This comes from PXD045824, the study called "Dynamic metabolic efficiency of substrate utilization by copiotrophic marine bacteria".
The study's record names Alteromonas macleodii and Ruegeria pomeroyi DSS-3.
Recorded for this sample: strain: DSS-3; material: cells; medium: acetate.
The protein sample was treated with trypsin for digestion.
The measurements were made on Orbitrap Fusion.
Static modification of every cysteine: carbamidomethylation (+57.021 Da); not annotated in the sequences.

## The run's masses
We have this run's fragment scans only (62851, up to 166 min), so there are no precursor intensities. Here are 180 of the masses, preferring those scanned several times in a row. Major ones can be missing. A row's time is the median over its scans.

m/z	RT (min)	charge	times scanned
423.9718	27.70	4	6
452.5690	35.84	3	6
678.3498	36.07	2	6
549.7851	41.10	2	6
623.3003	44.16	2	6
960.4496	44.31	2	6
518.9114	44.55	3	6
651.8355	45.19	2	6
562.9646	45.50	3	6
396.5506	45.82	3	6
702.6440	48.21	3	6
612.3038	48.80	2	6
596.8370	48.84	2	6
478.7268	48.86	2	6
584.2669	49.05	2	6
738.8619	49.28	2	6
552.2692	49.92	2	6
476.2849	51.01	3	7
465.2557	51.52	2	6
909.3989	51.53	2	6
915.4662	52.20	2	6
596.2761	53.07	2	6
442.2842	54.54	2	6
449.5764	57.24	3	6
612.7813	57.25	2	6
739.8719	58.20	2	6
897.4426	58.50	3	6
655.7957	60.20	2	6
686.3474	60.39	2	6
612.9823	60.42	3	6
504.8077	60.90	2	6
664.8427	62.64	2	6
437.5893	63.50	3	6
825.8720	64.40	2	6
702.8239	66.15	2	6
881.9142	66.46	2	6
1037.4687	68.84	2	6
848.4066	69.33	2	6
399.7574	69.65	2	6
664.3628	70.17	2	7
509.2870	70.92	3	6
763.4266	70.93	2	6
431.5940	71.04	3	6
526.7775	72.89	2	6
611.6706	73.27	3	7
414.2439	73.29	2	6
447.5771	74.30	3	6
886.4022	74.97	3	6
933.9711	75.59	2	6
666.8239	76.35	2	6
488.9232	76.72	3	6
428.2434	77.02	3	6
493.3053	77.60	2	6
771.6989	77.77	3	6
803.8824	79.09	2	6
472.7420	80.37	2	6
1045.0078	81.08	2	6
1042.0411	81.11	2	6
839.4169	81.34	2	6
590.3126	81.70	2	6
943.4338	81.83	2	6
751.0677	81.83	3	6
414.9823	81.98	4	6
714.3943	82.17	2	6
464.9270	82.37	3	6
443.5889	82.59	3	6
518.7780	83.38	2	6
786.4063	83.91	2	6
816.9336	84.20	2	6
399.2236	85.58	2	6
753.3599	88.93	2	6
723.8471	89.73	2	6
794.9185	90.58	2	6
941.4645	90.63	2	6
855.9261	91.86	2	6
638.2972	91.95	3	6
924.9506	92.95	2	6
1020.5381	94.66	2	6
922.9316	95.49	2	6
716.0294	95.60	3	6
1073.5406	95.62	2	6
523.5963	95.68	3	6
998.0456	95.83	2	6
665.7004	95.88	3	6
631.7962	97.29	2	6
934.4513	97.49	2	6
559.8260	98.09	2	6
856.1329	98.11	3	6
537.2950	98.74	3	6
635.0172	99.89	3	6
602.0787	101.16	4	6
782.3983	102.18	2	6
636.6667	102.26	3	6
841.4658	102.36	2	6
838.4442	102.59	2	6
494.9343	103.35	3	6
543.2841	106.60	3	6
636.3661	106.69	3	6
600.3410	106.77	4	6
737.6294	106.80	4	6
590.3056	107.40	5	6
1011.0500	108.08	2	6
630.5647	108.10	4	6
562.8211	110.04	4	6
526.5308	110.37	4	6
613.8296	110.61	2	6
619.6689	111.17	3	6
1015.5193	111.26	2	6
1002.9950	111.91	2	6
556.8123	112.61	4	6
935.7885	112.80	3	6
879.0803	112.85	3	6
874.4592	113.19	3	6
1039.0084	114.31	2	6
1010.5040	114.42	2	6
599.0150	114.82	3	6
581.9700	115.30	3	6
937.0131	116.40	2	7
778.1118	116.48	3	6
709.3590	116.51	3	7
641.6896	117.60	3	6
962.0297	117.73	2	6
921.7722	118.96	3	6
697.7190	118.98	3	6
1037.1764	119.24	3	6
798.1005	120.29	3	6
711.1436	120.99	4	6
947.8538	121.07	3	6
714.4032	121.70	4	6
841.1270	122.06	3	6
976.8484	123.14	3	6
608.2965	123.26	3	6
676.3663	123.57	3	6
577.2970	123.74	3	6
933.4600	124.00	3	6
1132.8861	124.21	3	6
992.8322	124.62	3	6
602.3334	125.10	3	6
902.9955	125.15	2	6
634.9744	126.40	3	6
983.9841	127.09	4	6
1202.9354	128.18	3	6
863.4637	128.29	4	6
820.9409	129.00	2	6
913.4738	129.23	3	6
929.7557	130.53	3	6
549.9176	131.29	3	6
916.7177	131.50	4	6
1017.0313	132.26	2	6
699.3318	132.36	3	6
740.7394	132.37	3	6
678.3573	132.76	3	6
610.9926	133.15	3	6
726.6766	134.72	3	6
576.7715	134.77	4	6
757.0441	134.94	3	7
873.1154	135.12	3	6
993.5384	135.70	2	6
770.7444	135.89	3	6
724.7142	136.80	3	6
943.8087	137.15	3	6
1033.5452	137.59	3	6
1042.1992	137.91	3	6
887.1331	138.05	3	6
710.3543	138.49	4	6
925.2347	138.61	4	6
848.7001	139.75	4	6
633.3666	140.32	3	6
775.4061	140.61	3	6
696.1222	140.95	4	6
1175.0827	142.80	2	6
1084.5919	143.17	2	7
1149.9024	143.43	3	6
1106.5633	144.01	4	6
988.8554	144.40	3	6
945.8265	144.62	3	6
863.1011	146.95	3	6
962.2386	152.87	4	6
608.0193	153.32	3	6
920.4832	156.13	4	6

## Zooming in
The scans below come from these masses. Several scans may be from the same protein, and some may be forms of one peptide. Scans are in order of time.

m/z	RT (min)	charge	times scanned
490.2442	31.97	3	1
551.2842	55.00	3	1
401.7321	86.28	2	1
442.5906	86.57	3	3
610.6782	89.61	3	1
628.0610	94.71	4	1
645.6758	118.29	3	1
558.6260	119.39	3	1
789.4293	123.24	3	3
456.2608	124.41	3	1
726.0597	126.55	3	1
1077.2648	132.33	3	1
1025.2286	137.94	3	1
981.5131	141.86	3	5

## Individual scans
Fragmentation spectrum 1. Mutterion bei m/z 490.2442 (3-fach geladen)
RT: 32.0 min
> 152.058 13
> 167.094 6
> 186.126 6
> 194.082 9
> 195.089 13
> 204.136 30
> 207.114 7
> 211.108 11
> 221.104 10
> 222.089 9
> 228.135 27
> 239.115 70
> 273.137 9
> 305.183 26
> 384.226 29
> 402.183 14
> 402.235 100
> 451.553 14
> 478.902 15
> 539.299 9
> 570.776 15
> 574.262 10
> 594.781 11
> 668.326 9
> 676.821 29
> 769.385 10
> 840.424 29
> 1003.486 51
Interpreted peaks: 186.126 -> y2-H2O, 204.136 -> y2, 211.108 -> b2-NH3, 221.104 -> int(TH-H2O), 228.135 -> b2, 239.115 -> int(TH), 305.183 -> y3, 384.226 -> y4-H2O, 402.235 -> y4, 539.299 -> y5, 570.776 -> y10++, 574.262 -> b10-NH3++, 676.821 -> y12-NH3++, 769.385 -> y7, 840.424 -> y8, 1003.486 -> y9
Call: VQTHYATEHPTGK
How sure: confident
Could also be: none
Protein: TRAP dicarboxylate transporter, DctP subunit, putative (SPO2433, Q5LQQ5)

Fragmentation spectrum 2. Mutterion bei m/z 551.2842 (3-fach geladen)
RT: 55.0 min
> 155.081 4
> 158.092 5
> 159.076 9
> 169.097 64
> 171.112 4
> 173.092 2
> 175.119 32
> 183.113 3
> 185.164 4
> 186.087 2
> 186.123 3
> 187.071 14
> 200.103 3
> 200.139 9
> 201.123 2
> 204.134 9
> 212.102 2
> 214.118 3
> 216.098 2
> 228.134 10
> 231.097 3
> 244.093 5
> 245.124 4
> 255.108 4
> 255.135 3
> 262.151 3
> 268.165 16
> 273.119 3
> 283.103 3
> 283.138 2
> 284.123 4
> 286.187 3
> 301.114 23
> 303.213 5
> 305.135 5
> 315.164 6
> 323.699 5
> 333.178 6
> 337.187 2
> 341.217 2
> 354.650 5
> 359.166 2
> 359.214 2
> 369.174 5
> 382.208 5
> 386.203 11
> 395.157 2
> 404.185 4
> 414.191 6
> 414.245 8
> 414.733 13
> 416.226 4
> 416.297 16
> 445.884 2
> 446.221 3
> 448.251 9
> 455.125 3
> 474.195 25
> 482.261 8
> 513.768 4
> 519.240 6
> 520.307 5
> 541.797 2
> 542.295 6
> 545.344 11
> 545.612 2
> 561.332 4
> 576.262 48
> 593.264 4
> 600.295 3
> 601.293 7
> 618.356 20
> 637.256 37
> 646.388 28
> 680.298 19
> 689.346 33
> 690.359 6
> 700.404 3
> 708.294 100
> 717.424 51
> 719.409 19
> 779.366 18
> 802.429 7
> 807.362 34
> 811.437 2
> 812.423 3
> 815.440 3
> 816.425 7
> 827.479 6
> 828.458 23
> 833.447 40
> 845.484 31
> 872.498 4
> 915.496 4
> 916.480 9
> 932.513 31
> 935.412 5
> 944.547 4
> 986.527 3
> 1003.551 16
Interpreted peaks: 155.081 -> int(AT-H2O), 158.092 -> y1-NH3, 171.112 -> int(AV), 173.092 -> int(AT), 175.119 -> y1, 200.103 -> int(QA), 200.139 -> y3-NH3++, 228.134 -> int(VQ), 231.097 -> int(TE), 255.108 -> b2-NH3, 286.187 -> y2-NH3, 303.213 -> y2, 323.699 -> y5++, 354.650 -> b6++, 359.166 -> b3, 359.214 -> y6++, 404.185 -> b7++, 414.733 -> y7-NH3++, 416.297 -> y3, 474.195 -> b4, 545.344 -> y4, 545.612 -> precursor-NH3+++, 637.256 -> b5, 646.388 -> y5, 680.298 -> a6, 700.404 -> y6-NH3, 708.294 -> b6, 717.424 -> y6, 779.366 -> a7, 807.362 -> b7, 827.479 -> y7-H2O, 828.458 -> y7-NH3, 845.484 -> y7, 935.412 -> b8, 944.547 -> y8
Call: DRSDYAVQATELKR
How sure: confident
Could also be: none
Protein: Oxidoreductase, FAD-binding protein (SPO3067, Q5LNY6)
Likely also present: GENLLGGEEGK [z=2] - 187.071 -> b2, 204.134 -> y2, 301.114 -> b3, 333.178 -> y3, 519.240 -> y5, 576.262 -> y6, 689.346 -> y7, 802.429 -> y8

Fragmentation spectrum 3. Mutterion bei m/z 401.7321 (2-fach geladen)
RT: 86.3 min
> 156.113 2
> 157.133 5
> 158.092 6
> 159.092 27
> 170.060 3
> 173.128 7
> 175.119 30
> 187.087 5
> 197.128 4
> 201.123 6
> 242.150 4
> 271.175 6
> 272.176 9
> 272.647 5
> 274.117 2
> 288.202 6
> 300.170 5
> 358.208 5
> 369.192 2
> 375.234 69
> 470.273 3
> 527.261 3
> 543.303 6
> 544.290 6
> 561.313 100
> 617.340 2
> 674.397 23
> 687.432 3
Interpreted peaks: 158.092 -> y1-NH3, 159.092 -> immonium W, 173.128 -> int(SL-CO), 175.119 -> y1, 201.123 -> int(SL), 242.150 -> b3, 271.175 -> y2-NH3, 272.176 -> int(LW-CO), 272.647 -> y4-NH3++, 274.117 -> int(WS), 288.202 -> y2, 300.170 -> int(LW), 358.208 -> y3-NH3, 375.234 -> y3, 543.303 -> y4-H2O, 544.290 -> y4-NH3, 561.313 -> y4, 674.397 -> y5
Call: GALWSLR
How sure: confident
Could also be: none
Protein: Oxidoreductase, FAD-binding protein (SPO3067, Q5LNY6)

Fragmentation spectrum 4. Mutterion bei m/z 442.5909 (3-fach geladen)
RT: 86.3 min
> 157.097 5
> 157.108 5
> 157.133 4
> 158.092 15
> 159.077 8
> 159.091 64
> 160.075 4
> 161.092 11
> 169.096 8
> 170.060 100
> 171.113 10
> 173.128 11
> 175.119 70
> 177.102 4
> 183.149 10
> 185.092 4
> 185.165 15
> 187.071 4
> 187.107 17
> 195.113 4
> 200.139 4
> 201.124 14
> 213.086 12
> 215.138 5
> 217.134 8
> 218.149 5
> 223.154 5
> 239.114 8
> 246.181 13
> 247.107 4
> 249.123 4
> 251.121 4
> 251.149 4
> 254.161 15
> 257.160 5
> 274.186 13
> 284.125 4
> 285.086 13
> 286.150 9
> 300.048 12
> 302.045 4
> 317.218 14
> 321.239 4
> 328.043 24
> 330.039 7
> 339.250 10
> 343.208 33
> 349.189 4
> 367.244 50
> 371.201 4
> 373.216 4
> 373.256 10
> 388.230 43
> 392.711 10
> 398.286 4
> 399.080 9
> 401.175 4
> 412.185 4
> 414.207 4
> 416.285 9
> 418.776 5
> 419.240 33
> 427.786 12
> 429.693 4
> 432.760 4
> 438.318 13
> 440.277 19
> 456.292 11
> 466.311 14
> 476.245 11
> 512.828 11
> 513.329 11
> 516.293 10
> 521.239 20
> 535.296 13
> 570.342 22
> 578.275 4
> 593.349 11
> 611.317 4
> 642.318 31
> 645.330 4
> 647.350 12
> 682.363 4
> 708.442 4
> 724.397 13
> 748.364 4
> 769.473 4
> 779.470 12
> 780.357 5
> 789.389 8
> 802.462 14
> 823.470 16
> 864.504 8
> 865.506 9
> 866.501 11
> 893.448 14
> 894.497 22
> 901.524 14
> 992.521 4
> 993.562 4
Interpreted peaks: no assignments
Call: no confident match

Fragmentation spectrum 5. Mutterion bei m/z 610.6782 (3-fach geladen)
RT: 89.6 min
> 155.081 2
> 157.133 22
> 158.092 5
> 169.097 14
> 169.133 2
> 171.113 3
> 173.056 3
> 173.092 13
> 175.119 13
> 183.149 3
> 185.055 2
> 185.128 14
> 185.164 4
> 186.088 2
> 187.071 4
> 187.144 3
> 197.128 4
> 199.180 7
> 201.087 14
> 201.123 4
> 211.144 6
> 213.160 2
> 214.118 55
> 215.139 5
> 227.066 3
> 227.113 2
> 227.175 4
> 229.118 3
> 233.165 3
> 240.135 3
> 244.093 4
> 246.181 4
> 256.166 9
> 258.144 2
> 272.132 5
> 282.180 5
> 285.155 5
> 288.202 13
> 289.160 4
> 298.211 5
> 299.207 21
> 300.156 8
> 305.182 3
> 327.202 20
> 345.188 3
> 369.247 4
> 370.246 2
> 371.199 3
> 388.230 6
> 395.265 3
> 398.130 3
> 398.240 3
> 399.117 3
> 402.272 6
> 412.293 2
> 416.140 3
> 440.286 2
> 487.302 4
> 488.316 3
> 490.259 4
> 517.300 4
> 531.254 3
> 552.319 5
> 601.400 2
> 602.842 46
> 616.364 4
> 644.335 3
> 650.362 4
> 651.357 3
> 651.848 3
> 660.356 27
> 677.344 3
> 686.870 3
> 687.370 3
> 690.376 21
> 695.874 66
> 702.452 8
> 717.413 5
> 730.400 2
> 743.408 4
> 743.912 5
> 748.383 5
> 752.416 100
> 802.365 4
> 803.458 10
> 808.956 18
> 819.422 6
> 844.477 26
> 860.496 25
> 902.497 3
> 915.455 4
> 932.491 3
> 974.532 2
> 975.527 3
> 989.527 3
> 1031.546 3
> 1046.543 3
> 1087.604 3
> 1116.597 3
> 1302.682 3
Interpreted peaks: 157.133 -> int(AI-CO), 158.092 -> y1-NH3, 175.119 -> y1, 183.149 -> int(PL-CO), 185.128 -> int(AI), 187.071 -> int(AD), 199.180 -> int(IL-CO), 211.144 -> int(PL), 214.118 -> b3, 227.175 -> int(IL), 256.166 -> int(AAI), 272.132 -> y3-NH3, 289.160 -> y3, 298.211 -> int(AIL), 299.207 -> a4, 300.156 -> int(LAD), 327.202 -> b4, 345.188 -> int(TSR), 369.247 -> int(AAIL), 388.230 -> y4, 412.293 -> a5, 440.286 -> b5, 487.302 -> y5, 552.319 -> y10++, 602.842 -> y11++, 650.362 -> y6, 651.357 -> y12-H2O++, 651.848 -> y12-NH3++, 660.356 -> y12++, 686.870 -> y13-H2O++, 687.370 -> y13-H2O++ iso1, 695.874 -> y13++, 743.408 -> y14-H2O++, 743.912 -> y14-H2O++ iso1, 752.416 -> y14++, 808.956 -> y15++, 844.477 -> y16++, 860.496 -> y8, 1302.682 -> y12-NH3
Call: AAAILADTSRPLYVVGGR
How sure: confident
Could also be: none
Protein: Transcriptional regulator, RpiR family (SPO2602, Q5LQ93)
Likely also present: AAGYQDPVLVAATDGVGTK [z=3] - 305.182 -> y3, 677.344 -> y7, 748.383 -> y8, 819.422 -> y9, 915.455 -> b9

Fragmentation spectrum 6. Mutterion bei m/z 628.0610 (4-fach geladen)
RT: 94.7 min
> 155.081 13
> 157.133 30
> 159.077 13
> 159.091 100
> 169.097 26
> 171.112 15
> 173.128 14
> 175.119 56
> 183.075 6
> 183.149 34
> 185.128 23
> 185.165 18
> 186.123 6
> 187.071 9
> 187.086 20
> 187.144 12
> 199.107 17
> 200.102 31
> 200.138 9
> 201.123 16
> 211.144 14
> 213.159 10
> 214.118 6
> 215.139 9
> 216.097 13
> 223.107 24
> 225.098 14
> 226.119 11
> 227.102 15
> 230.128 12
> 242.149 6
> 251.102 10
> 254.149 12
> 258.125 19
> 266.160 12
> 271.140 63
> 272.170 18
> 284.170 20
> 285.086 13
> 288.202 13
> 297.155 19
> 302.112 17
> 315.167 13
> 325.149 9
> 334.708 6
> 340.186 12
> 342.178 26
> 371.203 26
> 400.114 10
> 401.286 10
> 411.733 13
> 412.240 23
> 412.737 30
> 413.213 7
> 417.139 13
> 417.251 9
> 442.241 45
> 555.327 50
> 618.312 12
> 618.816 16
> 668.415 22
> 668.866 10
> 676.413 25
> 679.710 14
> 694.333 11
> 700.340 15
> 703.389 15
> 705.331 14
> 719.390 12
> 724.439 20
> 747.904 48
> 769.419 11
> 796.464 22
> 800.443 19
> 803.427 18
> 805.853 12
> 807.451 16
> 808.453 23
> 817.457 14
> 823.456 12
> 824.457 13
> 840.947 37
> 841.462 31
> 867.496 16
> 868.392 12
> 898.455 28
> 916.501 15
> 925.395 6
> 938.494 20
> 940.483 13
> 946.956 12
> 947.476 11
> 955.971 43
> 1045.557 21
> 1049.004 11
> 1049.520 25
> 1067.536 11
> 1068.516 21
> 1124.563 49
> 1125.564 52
Interpreted peaks: 159.091 -> immonium W, 200.102 -> int(AGA), 242.149 -> int(GAL), 266.160 -> y8+++, 271.140 -> b3, 284.170 -> y2, 325.149 -> b4-NH3, 334.708 -> y6++, 342.178 -> b4, 371.203 -> y3, 413.213 -> b5, 417.139 -> int(WDD), 442.241 -> y4, 555.327 -> y5, 668.415 -> y6, 668.866 -> y13++, 719.390 -> y14++, 747.904 -> y15++, 796.464 -> y8, 840.947 -> y16++, 867.496 -> y9, 898.455 -> y17++, 946.956 -> y18-H2O++, 955.971 -> y18++, 1049.004 -> y19++
Call: AAQAAWDDWGTRSPEAGALLASHK
How sure: confident
Could also be: none
Protein: TRAP dicarboxylate transporter, DctP subunit, putative (SPO2433, Q5LQQ5)

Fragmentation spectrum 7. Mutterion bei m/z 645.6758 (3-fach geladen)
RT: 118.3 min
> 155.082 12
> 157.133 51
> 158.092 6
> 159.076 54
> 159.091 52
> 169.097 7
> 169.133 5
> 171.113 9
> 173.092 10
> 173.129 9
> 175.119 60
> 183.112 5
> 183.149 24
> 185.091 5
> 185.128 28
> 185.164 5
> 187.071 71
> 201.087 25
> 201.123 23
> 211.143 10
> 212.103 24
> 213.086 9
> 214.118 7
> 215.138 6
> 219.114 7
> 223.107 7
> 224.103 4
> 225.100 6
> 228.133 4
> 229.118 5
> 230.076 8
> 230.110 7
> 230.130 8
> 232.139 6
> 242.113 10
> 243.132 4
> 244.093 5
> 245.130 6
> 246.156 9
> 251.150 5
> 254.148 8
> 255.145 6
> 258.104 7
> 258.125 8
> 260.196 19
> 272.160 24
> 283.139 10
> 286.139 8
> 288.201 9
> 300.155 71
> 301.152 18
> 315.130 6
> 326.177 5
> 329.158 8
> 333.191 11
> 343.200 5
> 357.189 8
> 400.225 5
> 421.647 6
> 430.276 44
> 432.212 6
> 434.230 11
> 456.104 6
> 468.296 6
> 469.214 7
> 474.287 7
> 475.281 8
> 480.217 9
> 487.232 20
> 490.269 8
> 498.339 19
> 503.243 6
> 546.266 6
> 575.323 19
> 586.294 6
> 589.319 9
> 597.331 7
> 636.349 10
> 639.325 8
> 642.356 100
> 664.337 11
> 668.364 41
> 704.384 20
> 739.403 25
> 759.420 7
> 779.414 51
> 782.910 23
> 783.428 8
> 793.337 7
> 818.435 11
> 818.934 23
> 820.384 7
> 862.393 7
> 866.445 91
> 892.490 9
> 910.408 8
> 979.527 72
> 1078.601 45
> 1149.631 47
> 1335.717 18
Interpreted peaks: 155.082 -> int(TA-H2O), 157.133 -> int(AI-CO), 158.092 -> y1-NH3, 159.076 -> a2, 159.091 -> immonium W, 171.113 -> int(AV), 173.092 -> int(TA), 173.129 -> int(LS-CO), 175.119 -> y1, 183.112 -> int(LS-H2O), 185.091 -> int(PD-CO), 185.128 -> int(AI), 187.071 -> b2, 201.123 -> int(LS), 213.086 -> int(PD), 225.100 -> int(SH), 230.130 -> int(AW-CO), 246.156 -> y2, 258.125 -> int(AW), 272.160 -> a3, 300.155 -> b3, 301.152 -> int(AGTA), 329.158 -> int(AWA), 343.200 -> int(IAGT), 357.189 -> int(WAV), 430.276 -> y4, 490.269 -> y9++, 575.323 -> y11++, 642.356 -> y6, 668.364 -> y12++, 779.414 -> y7, 782.910 -> y15++, 818.435 -> y16++, 866.445 -> y8, 979.527 -> y9, 1078.601 -> y10, 1149.631 -> y11, 1335.717 -> y12
Call: DAIAGTAWAVLSHPDALAR
How sure: confident
Could also be: none
Protein: Cytochrome P450 family protein (SPO0226, Q5LX14)

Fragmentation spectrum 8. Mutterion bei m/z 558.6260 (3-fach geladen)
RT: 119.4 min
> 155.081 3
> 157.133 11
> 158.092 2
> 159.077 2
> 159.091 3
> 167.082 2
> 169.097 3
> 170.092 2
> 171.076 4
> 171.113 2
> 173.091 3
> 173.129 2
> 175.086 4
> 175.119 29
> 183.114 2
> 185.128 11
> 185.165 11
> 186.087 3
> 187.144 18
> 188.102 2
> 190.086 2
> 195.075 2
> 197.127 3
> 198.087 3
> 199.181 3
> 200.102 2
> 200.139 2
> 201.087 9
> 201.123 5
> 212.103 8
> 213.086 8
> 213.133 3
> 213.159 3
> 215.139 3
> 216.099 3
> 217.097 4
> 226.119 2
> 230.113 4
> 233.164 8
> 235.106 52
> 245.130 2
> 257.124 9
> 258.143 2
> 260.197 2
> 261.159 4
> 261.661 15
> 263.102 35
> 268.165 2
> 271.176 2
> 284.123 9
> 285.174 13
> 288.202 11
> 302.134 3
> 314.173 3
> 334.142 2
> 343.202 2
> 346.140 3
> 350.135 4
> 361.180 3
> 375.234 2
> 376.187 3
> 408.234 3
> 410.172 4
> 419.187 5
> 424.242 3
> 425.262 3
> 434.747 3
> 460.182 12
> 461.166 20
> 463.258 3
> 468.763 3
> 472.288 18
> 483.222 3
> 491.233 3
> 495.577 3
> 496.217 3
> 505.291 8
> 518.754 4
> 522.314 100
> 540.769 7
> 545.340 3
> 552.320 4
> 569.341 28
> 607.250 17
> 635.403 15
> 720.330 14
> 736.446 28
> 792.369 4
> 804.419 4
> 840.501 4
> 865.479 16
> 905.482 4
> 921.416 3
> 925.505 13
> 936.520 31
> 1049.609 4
Interpreted peaks: 157.133 -> int(LA-CO), 158.092 -> y1-NH3, 173.091 -> int(AE-CO), 175.119 -> y1, 185.128 -> int(LA), 187.144 -> int(TL-CO), 188.102 -> a2, 197.127 -> int(TL-H2O), 198.087 -> b2-H2O, 201.087 -> int(AE), 213.133 -> y3++, 215.139 -> int(TL), 216.099 -> b2, 217.097 -> int(SF-H2O), 233.164 -> int(FL-CO), 235.106 -> int(SF), 261.159 -> int(FL), 261.661 -> y4++, 263.102 -> int(FD), 271.176 -> y2-NH3, 284.123 -> int(AET-H2O), 288.202 -> y2, 302.134 -> int(AET), 314.173 -> int(LAE), 346.140 -> b3-NH3, 350.135 -> int(SFD), 376.187 -> int(DFL), 408.234 -> y3-NH3, 410.172 -> int(FDF), 424.242 -> y7-H2O++, 425.262 -> y3, 460.182 -> b4-H2O, 461.166 -> b4-NH3, 468.763 -> y8++, 505.291 -> y4-NH3, 522.314 -> y4, 607.250 -> b5-H2O, 635.403 -> y5, 720.330 -> b6-H2O, 736.446 -> y6, 865.479 -> y7, 936.520 -> y8, 1049.609 -> y9
Call: QSFDFLAETLPHLR
How sure: confident
Could also be: none
Protein: Oxidoreductase, FAD-binding protein (SPO3067, Q5LNY6)

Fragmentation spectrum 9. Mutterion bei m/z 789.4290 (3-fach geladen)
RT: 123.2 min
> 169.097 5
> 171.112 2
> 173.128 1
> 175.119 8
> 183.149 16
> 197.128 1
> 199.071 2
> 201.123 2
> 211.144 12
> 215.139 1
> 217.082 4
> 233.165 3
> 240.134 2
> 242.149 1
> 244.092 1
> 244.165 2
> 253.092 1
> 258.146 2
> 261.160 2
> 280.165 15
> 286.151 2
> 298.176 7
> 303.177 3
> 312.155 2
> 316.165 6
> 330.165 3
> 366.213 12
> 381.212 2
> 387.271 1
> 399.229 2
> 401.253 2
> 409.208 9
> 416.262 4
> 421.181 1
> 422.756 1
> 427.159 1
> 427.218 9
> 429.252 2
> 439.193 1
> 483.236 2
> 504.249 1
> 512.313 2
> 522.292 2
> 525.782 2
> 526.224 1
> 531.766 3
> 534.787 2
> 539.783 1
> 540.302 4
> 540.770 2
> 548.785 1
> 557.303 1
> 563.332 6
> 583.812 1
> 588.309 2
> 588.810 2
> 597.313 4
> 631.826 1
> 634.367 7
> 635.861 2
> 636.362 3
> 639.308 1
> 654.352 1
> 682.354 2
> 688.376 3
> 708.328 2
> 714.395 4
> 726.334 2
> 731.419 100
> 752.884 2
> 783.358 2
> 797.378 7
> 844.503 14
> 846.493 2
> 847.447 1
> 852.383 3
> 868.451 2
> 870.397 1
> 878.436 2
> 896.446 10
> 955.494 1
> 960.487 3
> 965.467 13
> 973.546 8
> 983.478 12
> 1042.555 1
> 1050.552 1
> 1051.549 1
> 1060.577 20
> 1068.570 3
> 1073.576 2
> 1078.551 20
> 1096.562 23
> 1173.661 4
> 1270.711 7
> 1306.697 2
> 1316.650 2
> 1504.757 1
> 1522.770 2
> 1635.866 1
Interpreted peaks: 169.097 -> int(PA), 171.112 -> b2, 173.128 -> int(SI-CO), 175.119 -> y1, 183.149 -> int(LP-CO), 199.071 -> int(SE-H2O), 201.123 -> int(SI), 211.144 -> int(LP), 217.082 -> int(SE), 233.165 -> int(FI-CO), 240.134 -> b3-H2O, 242.149 -> int(IQ), 253.092 -> int(HD), 258.146 -> b3, 261.160 -> int(FI), 280.165 -> int(SLP-H2O), 286.151 -> y2-NH3, 298.176 -> int(SLP), 303.177 -> y2, 312.155 -> int(LSE-H2O), 316.165 -> int(PAF), 330.165 -> int(LSE), 366.213 -> y6++, 416.262 -> y3, 422.756 -> y7++, 427.159 -> int(SSHD), 427.218 -> int(PLSE), 429.252 -> int(LPAF), 439.193 -> int(SHDV), 483.236 -> b10-H2O++, 539.783 -> b11-H2O++, 540.302 -> int(PLSEL), 548.785 -> b11++, 563.332 -> y4, 588.309 -> b12-H2O++, 588.810 -> b12-H2O++ iso1, 597.313 -> b12++, 634.367 -> y5, 635.861 -> y11++, 636.362 -> y11++ iso1, 654.352 -> a7, 682.354 -> b7, 714.395 -> y6-NH3, 731.419 -> y6, 752.884 -> b15-H2O++, 797.378 -> b8, 844.503 -> y7, 868.451 -> a9, 878.436 -> b9-H2O, 896.446 -> b9, 965.467 -> b10-H2O, 973.546 -> y8, 983.478 -> b10, 1060.577 -> y9, 1068.570 -> a11, 1078.551 -> b11-H2O, 1096.562 -> b11, 1173.661 -> y10, 1270.711 -> y11, 1306.697 -> b13, 1504.757 -> b15-H2O, 1522.770 -> b15, 1635.866 -> b16
Call: IGSISSHDVSLPLSELPAFIQR
How sure: confident
Could also be: none
Protein: Oxidoreductase, FAD-binding protein (SPO3067, Q5LNY6)

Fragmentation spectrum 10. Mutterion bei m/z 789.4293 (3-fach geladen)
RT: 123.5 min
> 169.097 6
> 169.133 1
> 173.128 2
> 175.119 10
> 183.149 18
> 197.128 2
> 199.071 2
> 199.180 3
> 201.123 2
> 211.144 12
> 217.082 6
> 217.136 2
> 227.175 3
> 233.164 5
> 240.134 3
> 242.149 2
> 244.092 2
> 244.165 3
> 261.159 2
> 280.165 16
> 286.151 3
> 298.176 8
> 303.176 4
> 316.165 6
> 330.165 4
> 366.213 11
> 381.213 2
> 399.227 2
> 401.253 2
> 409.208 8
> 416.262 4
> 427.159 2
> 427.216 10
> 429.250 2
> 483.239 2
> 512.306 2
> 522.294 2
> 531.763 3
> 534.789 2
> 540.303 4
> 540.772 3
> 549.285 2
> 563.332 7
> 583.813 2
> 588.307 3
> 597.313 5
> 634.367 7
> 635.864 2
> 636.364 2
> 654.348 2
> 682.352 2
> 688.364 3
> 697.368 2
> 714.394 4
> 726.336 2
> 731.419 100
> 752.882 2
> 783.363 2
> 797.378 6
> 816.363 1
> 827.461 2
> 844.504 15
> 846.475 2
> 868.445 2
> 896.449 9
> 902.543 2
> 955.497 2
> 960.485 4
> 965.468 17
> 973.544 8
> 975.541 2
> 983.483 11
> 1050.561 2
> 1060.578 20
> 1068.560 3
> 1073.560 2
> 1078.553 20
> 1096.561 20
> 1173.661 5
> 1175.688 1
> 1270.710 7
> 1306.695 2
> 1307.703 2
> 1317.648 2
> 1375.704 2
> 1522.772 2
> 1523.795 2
Same precursor as scan 9 and at about the same time. Recurring here: scan 9's y6, y6++, y7, y8, y9, y10, y11 and y11++.
Interpreted peaks: 169.097 -> int(PA), 173.128 -> int(SI-CO), 175.119 -> y1, 183.149 -> int(LP-CO), 199.071 -> int(SE-H2O), 201.123 -> int(SI), 211.144 -> int(LP), 217.082 -> int(SE), 233.164 -> int(FI-CO), 240.134 -> b3-H2O, 242.149 -> int(IQ), 261.159 -> int(FI), 280.165 -> int(SLP-H2O), 286.151 -> y2-NH3, 298.176 -> int(SLP), 303.176 -> y2, 316.165 -> int(PAF), 330.165 -> int(LSE), 366.213 -> y6++, 416.262 -> y3, 427.159 -> int(SSHD), 427.216 -> int(PLSE), 429.250 -> int(LPAF), 483.239 -> b10-H2O++, 540.303 -> int(PLSEL), 563.332 -> y4, 588.307 -> b12-H2O++, 597.313 -> b12++, 634.367 -> y5, 635.864 -> y11++, 636.364 -> y11++ iso1, 682.352 -> b7, 688.364 -> b14-H2O++, 697.368 -> b14++, 714.394 -> y6-NH3, 731.419 -> y6, 752.882 -> b15-H2O++, 797.378 -> b8, 844.504 -> y7, 896.449 -> b9, 965.468 -> b10-H2O, 973.544 -> y8, 983.483 -> b10, 1060.578 -> y9, 1078.553 -> b11-H2O, 1096.561 -> b11, 1173.661 -> y10, 1270.710 -> y11, 1306.695 -> b13, 1307.703 -> b13 iso1, 1522.772 -> b15
Call: IGSISSHDVSLPLSELPAFIQR
How sure: confident
Could also be: none
Protein: Oxidoreductase, FAD-binding protein (SPO3067, Q5LNY6)

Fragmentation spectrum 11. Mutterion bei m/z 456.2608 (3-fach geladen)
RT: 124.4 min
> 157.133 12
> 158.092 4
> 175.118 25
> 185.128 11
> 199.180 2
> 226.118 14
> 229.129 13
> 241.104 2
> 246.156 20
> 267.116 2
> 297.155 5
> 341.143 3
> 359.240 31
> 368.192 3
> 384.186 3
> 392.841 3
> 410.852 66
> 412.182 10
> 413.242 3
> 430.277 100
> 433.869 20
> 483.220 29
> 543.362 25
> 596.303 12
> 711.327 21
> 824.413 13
Interpreted peaks: 157.133 -> int(AL-CO), 158.092 -> y1-NH3, 175.118 -> y1, 185.128 -> int(AL), 226.118 -> int(PQ), 229.129 -> y2-NH3, 246.156 -> y2, 297.155 -> int(PQA), 341.143 -> b3, 359.240 -> y3, 368.192 -> int(PQAA), 384.186 -> a4, 412.182 -> b4, 413.242 -> int(ALDL), 430.277 -> y4, 483.220 -> b5, 543.362 -> y5, 596.303 -> b6, 711.327 -> b7, 824.413 -> b8
Call: DPQAALDLLALAR
How sure: leaning
Could also be: DPQAALDILALAR - doubtful
Protein: Oxidoreductase, FAD-binding protein (SPO3067, Q5LNY6)

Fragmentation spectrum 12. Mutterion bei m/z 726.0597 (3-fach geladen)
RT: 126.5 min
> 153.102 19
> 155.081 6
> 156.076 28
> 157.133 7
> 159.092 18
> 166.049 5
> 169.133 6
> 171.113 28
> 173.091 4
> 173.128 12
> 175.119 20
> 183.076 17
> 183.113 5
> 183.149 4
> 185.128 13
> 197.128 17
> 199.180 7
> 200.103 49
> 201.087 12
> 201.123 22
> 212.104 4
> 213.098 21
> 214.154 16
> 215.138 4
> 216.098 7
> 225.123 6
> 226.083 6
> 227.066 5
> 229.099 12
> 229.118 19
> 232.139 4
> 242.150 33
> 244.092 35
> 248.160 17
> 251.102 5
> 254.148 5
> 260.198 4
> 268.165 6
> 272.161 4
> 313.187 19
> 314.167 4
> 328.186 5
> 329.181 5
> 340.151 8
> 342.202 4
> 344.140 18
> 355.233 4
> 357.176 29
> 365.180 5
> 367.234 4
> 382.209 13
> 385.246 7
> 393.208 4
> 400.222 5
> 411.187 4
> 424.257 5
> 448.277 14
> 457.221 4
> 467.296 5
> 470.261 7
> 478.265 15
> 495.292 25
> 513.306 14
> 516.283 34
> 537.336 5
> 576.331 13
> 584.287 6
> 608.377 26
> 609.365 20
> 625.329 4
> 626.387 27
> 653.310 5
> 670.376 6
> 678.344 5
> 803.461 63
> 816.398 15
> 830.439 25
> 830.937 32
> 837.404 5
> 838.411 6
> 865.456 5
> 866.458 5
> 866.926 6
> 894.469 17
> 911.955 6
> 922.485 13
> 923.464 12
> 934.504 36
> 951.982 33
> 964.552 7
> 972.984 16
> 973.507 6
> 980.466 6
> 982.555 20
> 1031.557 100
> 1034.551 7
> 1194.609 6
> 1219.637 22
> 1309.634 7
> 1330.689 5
Interpreted peaks: 214.154 -> a2, 225.123 -> b2-NH3, 242.150 -> b2, 248.160 -> y2, 254.148 -> int(LAS-H2O), 272.161 -> int(LAS), 313.187 -> b3, 329.181 -> int(LQS), 355.233 -> int(LLQ), 357.176 -> int(LQD), 382.209 -> b4-H2O, 385.246 -> int(LASI), 400.222 -> b4, 448.277 -> y4, 470.261 -> int(LLQD), 495.292 -> b5-H2O, 513.306 -> b5, 516.283 -> y10++, 576.331 -> y5, 584.287 -> int(PMGGLQ), 608.377 -> b6-H2O, 609.365 -> b6-NH3, 626.387 -> b6, 803.461 -> y8, 934.504 -> y9, 964.552 -> b9-H2O, 982.555 -> b9, 1031.557 -> y10, 1194.609 -> y11, 1309.634 -> y12
Call: QLASILLQDYPMGGLQSITK
How sure: confident
Could also be: none
Protein: Transcriptional regulator, RpiR family (SPO2602, Q5LQ93)

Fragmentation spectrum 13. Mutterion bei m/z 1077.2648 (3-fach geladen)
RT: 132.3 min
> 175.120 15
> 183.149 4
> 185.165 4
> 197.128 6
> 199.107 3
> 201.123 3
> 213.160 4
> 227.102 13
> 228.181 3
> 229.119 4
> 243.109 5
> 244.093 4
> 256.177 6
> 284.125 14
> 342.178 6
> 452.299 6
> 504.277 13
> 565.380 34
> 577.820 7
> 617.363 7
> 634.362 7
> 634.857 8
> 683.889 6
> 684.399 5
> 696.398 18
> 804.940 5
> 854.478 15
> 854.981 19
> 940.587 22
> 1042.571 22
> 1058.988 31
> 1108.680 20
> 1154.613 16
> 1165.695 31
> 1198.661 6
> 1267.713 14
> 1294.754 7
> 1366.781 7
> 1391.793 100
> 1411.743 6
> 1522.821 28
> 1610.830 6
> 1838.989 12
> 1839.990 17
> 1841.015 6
Interpreted peaks: 175.120 -> y1, 185.165 -> int(VL-CO), 197.128 -> int(VP), 199.107 -> int(PE-CO), 201.123 -> int(IS), 213.160 -> int(VL), 227.102 -> int(PE), 228.181 -> a2, 243.109 -> int(GGQ), 256.177 -> b2, 284.125 -> int(PEG), 342.178 -> int(VGGQ), 452.299 -> b4, 504.277 -> y4, 565.380 -> b5, 577.820 -> b12++, 617.363 -> y5, 634.362 -> b13++, 683.889 -> b14++, 696.398 -> y13++, 804.940 -> b17++, 854.478 -> b18++, 854.981 -> b18++ iso1, 940.587 -> y8, 1108.680 -> y10, 1154.613 -> b12, 1165.695 -> y11, 1267.713 -> b13, 1294.754 -> y12, 1366.781 -> b14, 1391.793 -> y13, 1522.821 -> y14, 1838.989 -> b19, 1839.990 -> b19 iso1
Call: RVPVLPYGGGTGLVGGQVMPEGPAPLLISLER
How sure: confident
Could also be: none
Protein: Oxidoreductase, FAD-binding protein (SPO3067, Q5LNY6)

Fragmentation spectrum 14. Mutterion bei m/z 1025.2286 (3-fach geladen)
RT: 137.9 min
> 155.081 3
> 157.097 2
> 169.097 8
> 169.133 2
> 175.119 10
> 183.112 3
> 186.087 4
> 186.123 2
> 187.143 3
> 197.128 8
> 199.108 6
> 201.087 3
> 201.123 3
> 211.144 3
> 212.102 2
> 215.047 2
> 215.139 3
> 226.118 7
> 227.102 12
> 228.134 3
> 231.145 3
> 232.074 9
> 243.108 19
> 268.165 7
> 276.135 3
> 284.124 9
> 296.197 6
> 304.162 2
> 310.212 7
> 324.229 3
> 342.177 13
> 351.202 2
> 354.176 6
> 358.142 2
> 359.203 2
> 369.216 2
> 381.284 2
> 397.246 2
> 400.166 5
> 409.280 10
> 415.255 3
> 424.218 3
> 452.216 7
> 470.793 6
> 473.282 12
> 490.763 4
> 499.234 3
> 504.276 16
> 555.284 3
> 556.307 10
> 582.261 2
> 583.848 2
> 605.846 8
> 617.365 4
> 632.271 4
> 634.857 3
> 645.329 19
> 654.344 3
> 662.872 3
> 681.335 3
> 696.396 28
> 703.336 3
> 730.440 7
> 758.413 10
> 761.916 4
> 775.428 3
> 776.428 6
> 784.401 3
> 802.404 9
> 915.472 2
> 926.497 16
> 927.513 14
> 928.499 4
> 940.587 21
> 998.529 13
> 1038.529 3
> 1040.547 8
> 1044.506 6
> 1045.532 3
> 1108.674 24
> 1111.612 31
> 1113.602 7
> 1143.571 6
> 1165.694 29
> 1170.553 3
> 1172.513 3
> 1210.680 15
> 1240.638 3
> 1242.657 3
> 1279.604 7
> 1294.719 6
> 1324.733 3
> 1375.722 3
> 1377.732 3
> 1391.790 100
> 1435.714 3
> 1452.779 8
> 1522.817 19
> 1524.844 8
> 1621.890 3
Against scan 13, this peptide measures about 156.11 Da lighter. Shared peaks include that scan's y4, y5, y8, y10, y11, y13, y13++ and y14. Moved by the same mass: that scan's b4 to 296.197 (b3 here), b5 to 409.280 (b4 here), b13 to 1111.612 (b12 here), b14 to 1210.680 (b13 here).
Interpreted peaks: 155.081 -> int(GP), 157.097 -> int(VG), 169.097 -> int(PA), 169.133 -> a2, 175.119 -> y1, 183.112 -> int(IS-H2O), 186.087 -> int(GQ), 197.128 -> b2, 199.108 -> int(PE-CO), 201.123 -> int(IS), 211.144 -> int(LP), 226.118 -> int(GPA), 227.102 -> int(PE), 228.134 -> int(QV), 243.108 -> int(GGQ), 284.124 -> int(PEG), 296.197 -> b3, 304.162 -> y2, 310.212 -> int(PVL), 324.229 -> int(PLL), 342.177 -> int(VGGQ), 358.142 -> int(MPE), 381.284 -> a4, 409.280 -> b4, 452.216 -> int(PEGPA), 470.793 -> y8++, 504.276 -> y4, 617.365 -> y5, 696.396 -> y13++, 730.440 -> y6, 761.916 -> y14++, 940.587 -> y8, 998.529 -> b11, 1108.674 -> y10, 1111.612 -> b12, 1165.694 -> y11, 1210.680 -> b13, 1294.719 -> y12, 1324.733 -> b15, 1391.790 -> y13, 1452.779 -> b16, 1522.817 -> y14, 1621.890 -> y15
Call: VPVLPYGGGTGLVGGQVMPEGPAPLLISLER
How sure: confident
Could also be: none
Protein: Oxidoreductase, FAD-binding protein (SPO3067, Q5LNY6)

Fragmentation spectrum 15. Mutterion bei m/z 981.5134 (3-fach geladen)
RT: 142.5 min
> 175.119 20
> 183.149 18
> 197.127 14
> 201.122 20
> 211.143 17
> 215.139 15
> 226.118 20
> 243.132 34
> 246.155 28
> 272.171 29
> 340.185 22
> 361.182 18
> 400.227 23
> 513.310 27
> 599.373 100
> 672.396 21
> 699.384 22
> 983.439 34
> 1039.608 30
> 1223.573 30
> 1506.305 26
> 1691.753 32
Interpreted peaks: no assignments
Call: no confident match

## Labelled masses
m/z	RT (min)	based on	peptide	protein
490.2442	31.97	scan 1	VQTHYATEHPTGK	TRAP dicarboxylate transporter, DctP subunit, putative (Q5LQQ5)
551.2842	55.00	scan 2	DRSDYAVQATELKR	Oxidoreductase, FAD-binding protein (Q5LNY6)
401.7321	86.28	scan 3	GALWSLR	Oxidoreductase, FAD-binding protein (Q5LNY6)
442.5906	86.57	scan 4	unknown	-
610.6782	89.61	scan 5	AAAILADTSRPLYVVGGR	Transcriptional regulator, RpiR family (Q5LQ93)
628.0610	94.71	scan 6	AAQAAWDDWGTRSPEAGALLASHK	TRAP dicarboxylate transporter, DctP subunit, putative (Q5LQQ5)
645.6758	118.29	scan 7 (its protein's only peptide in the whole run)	DAIAGTAWAVLSHPDALAR	Cytochrome P450 family protein (Q5LX14) (rests on one peptide)
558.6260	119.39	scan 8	QSFDFLAETLPHLR	Oxidoreductase, FAD-binding protein (Q5LNY6)
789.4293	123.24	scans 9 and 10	IGSISSHDVSLPLSELPAFIQR	Oxidoreductase, FAD-binding protein (Q5LNY6)
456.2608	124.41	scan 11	DPQAALDLLALAR (I or L uncertain)	Oxidoreductase, FAD-binding protein (Q5LNY6)
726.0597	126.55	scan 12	QLASILLQDYPMGGLQSITK	Transcriptional regulator, RpiR family (Q5LQ93)
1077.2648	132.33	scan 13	RVPVLPYGGGTGLVGGQVMPEGPAPLLISLER	Oxidoreductase, FAD-binding protein (Q5LNY6)
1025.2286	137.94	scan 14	VPVLPYGGGTGLVGGQVMPEGPAPLLISLER	Oxidoreductase, FAD-binding protein (Q5LNY6)
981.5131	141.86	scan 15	unknown	-

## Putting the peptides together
- Scans 1 and 6: 2 peptides of TRAP dicarboxylate transporter, DctP subunit, putative (SPO2433, Q5LQQ5). These scans cover residues 82-94 and 357-380 of its 390 residues.
- Scans 2, 3, 8, 9, 10, 11, 13 and 14: 7 peptides of Oxidoreductase, FAD-binding protein (SPO3067, Q5LNY6). These scans cover residues 65-96, 232-244, 260-273, 326-332, 342-363 and 398-411 of its 470 residues.
- Scans 5 and 12: 2 peptides of Transcriptional regulator, RpiR family (SPO2602, Q5LQ93). These scans cover residues 25-44 and 129-146 of its 290 residues.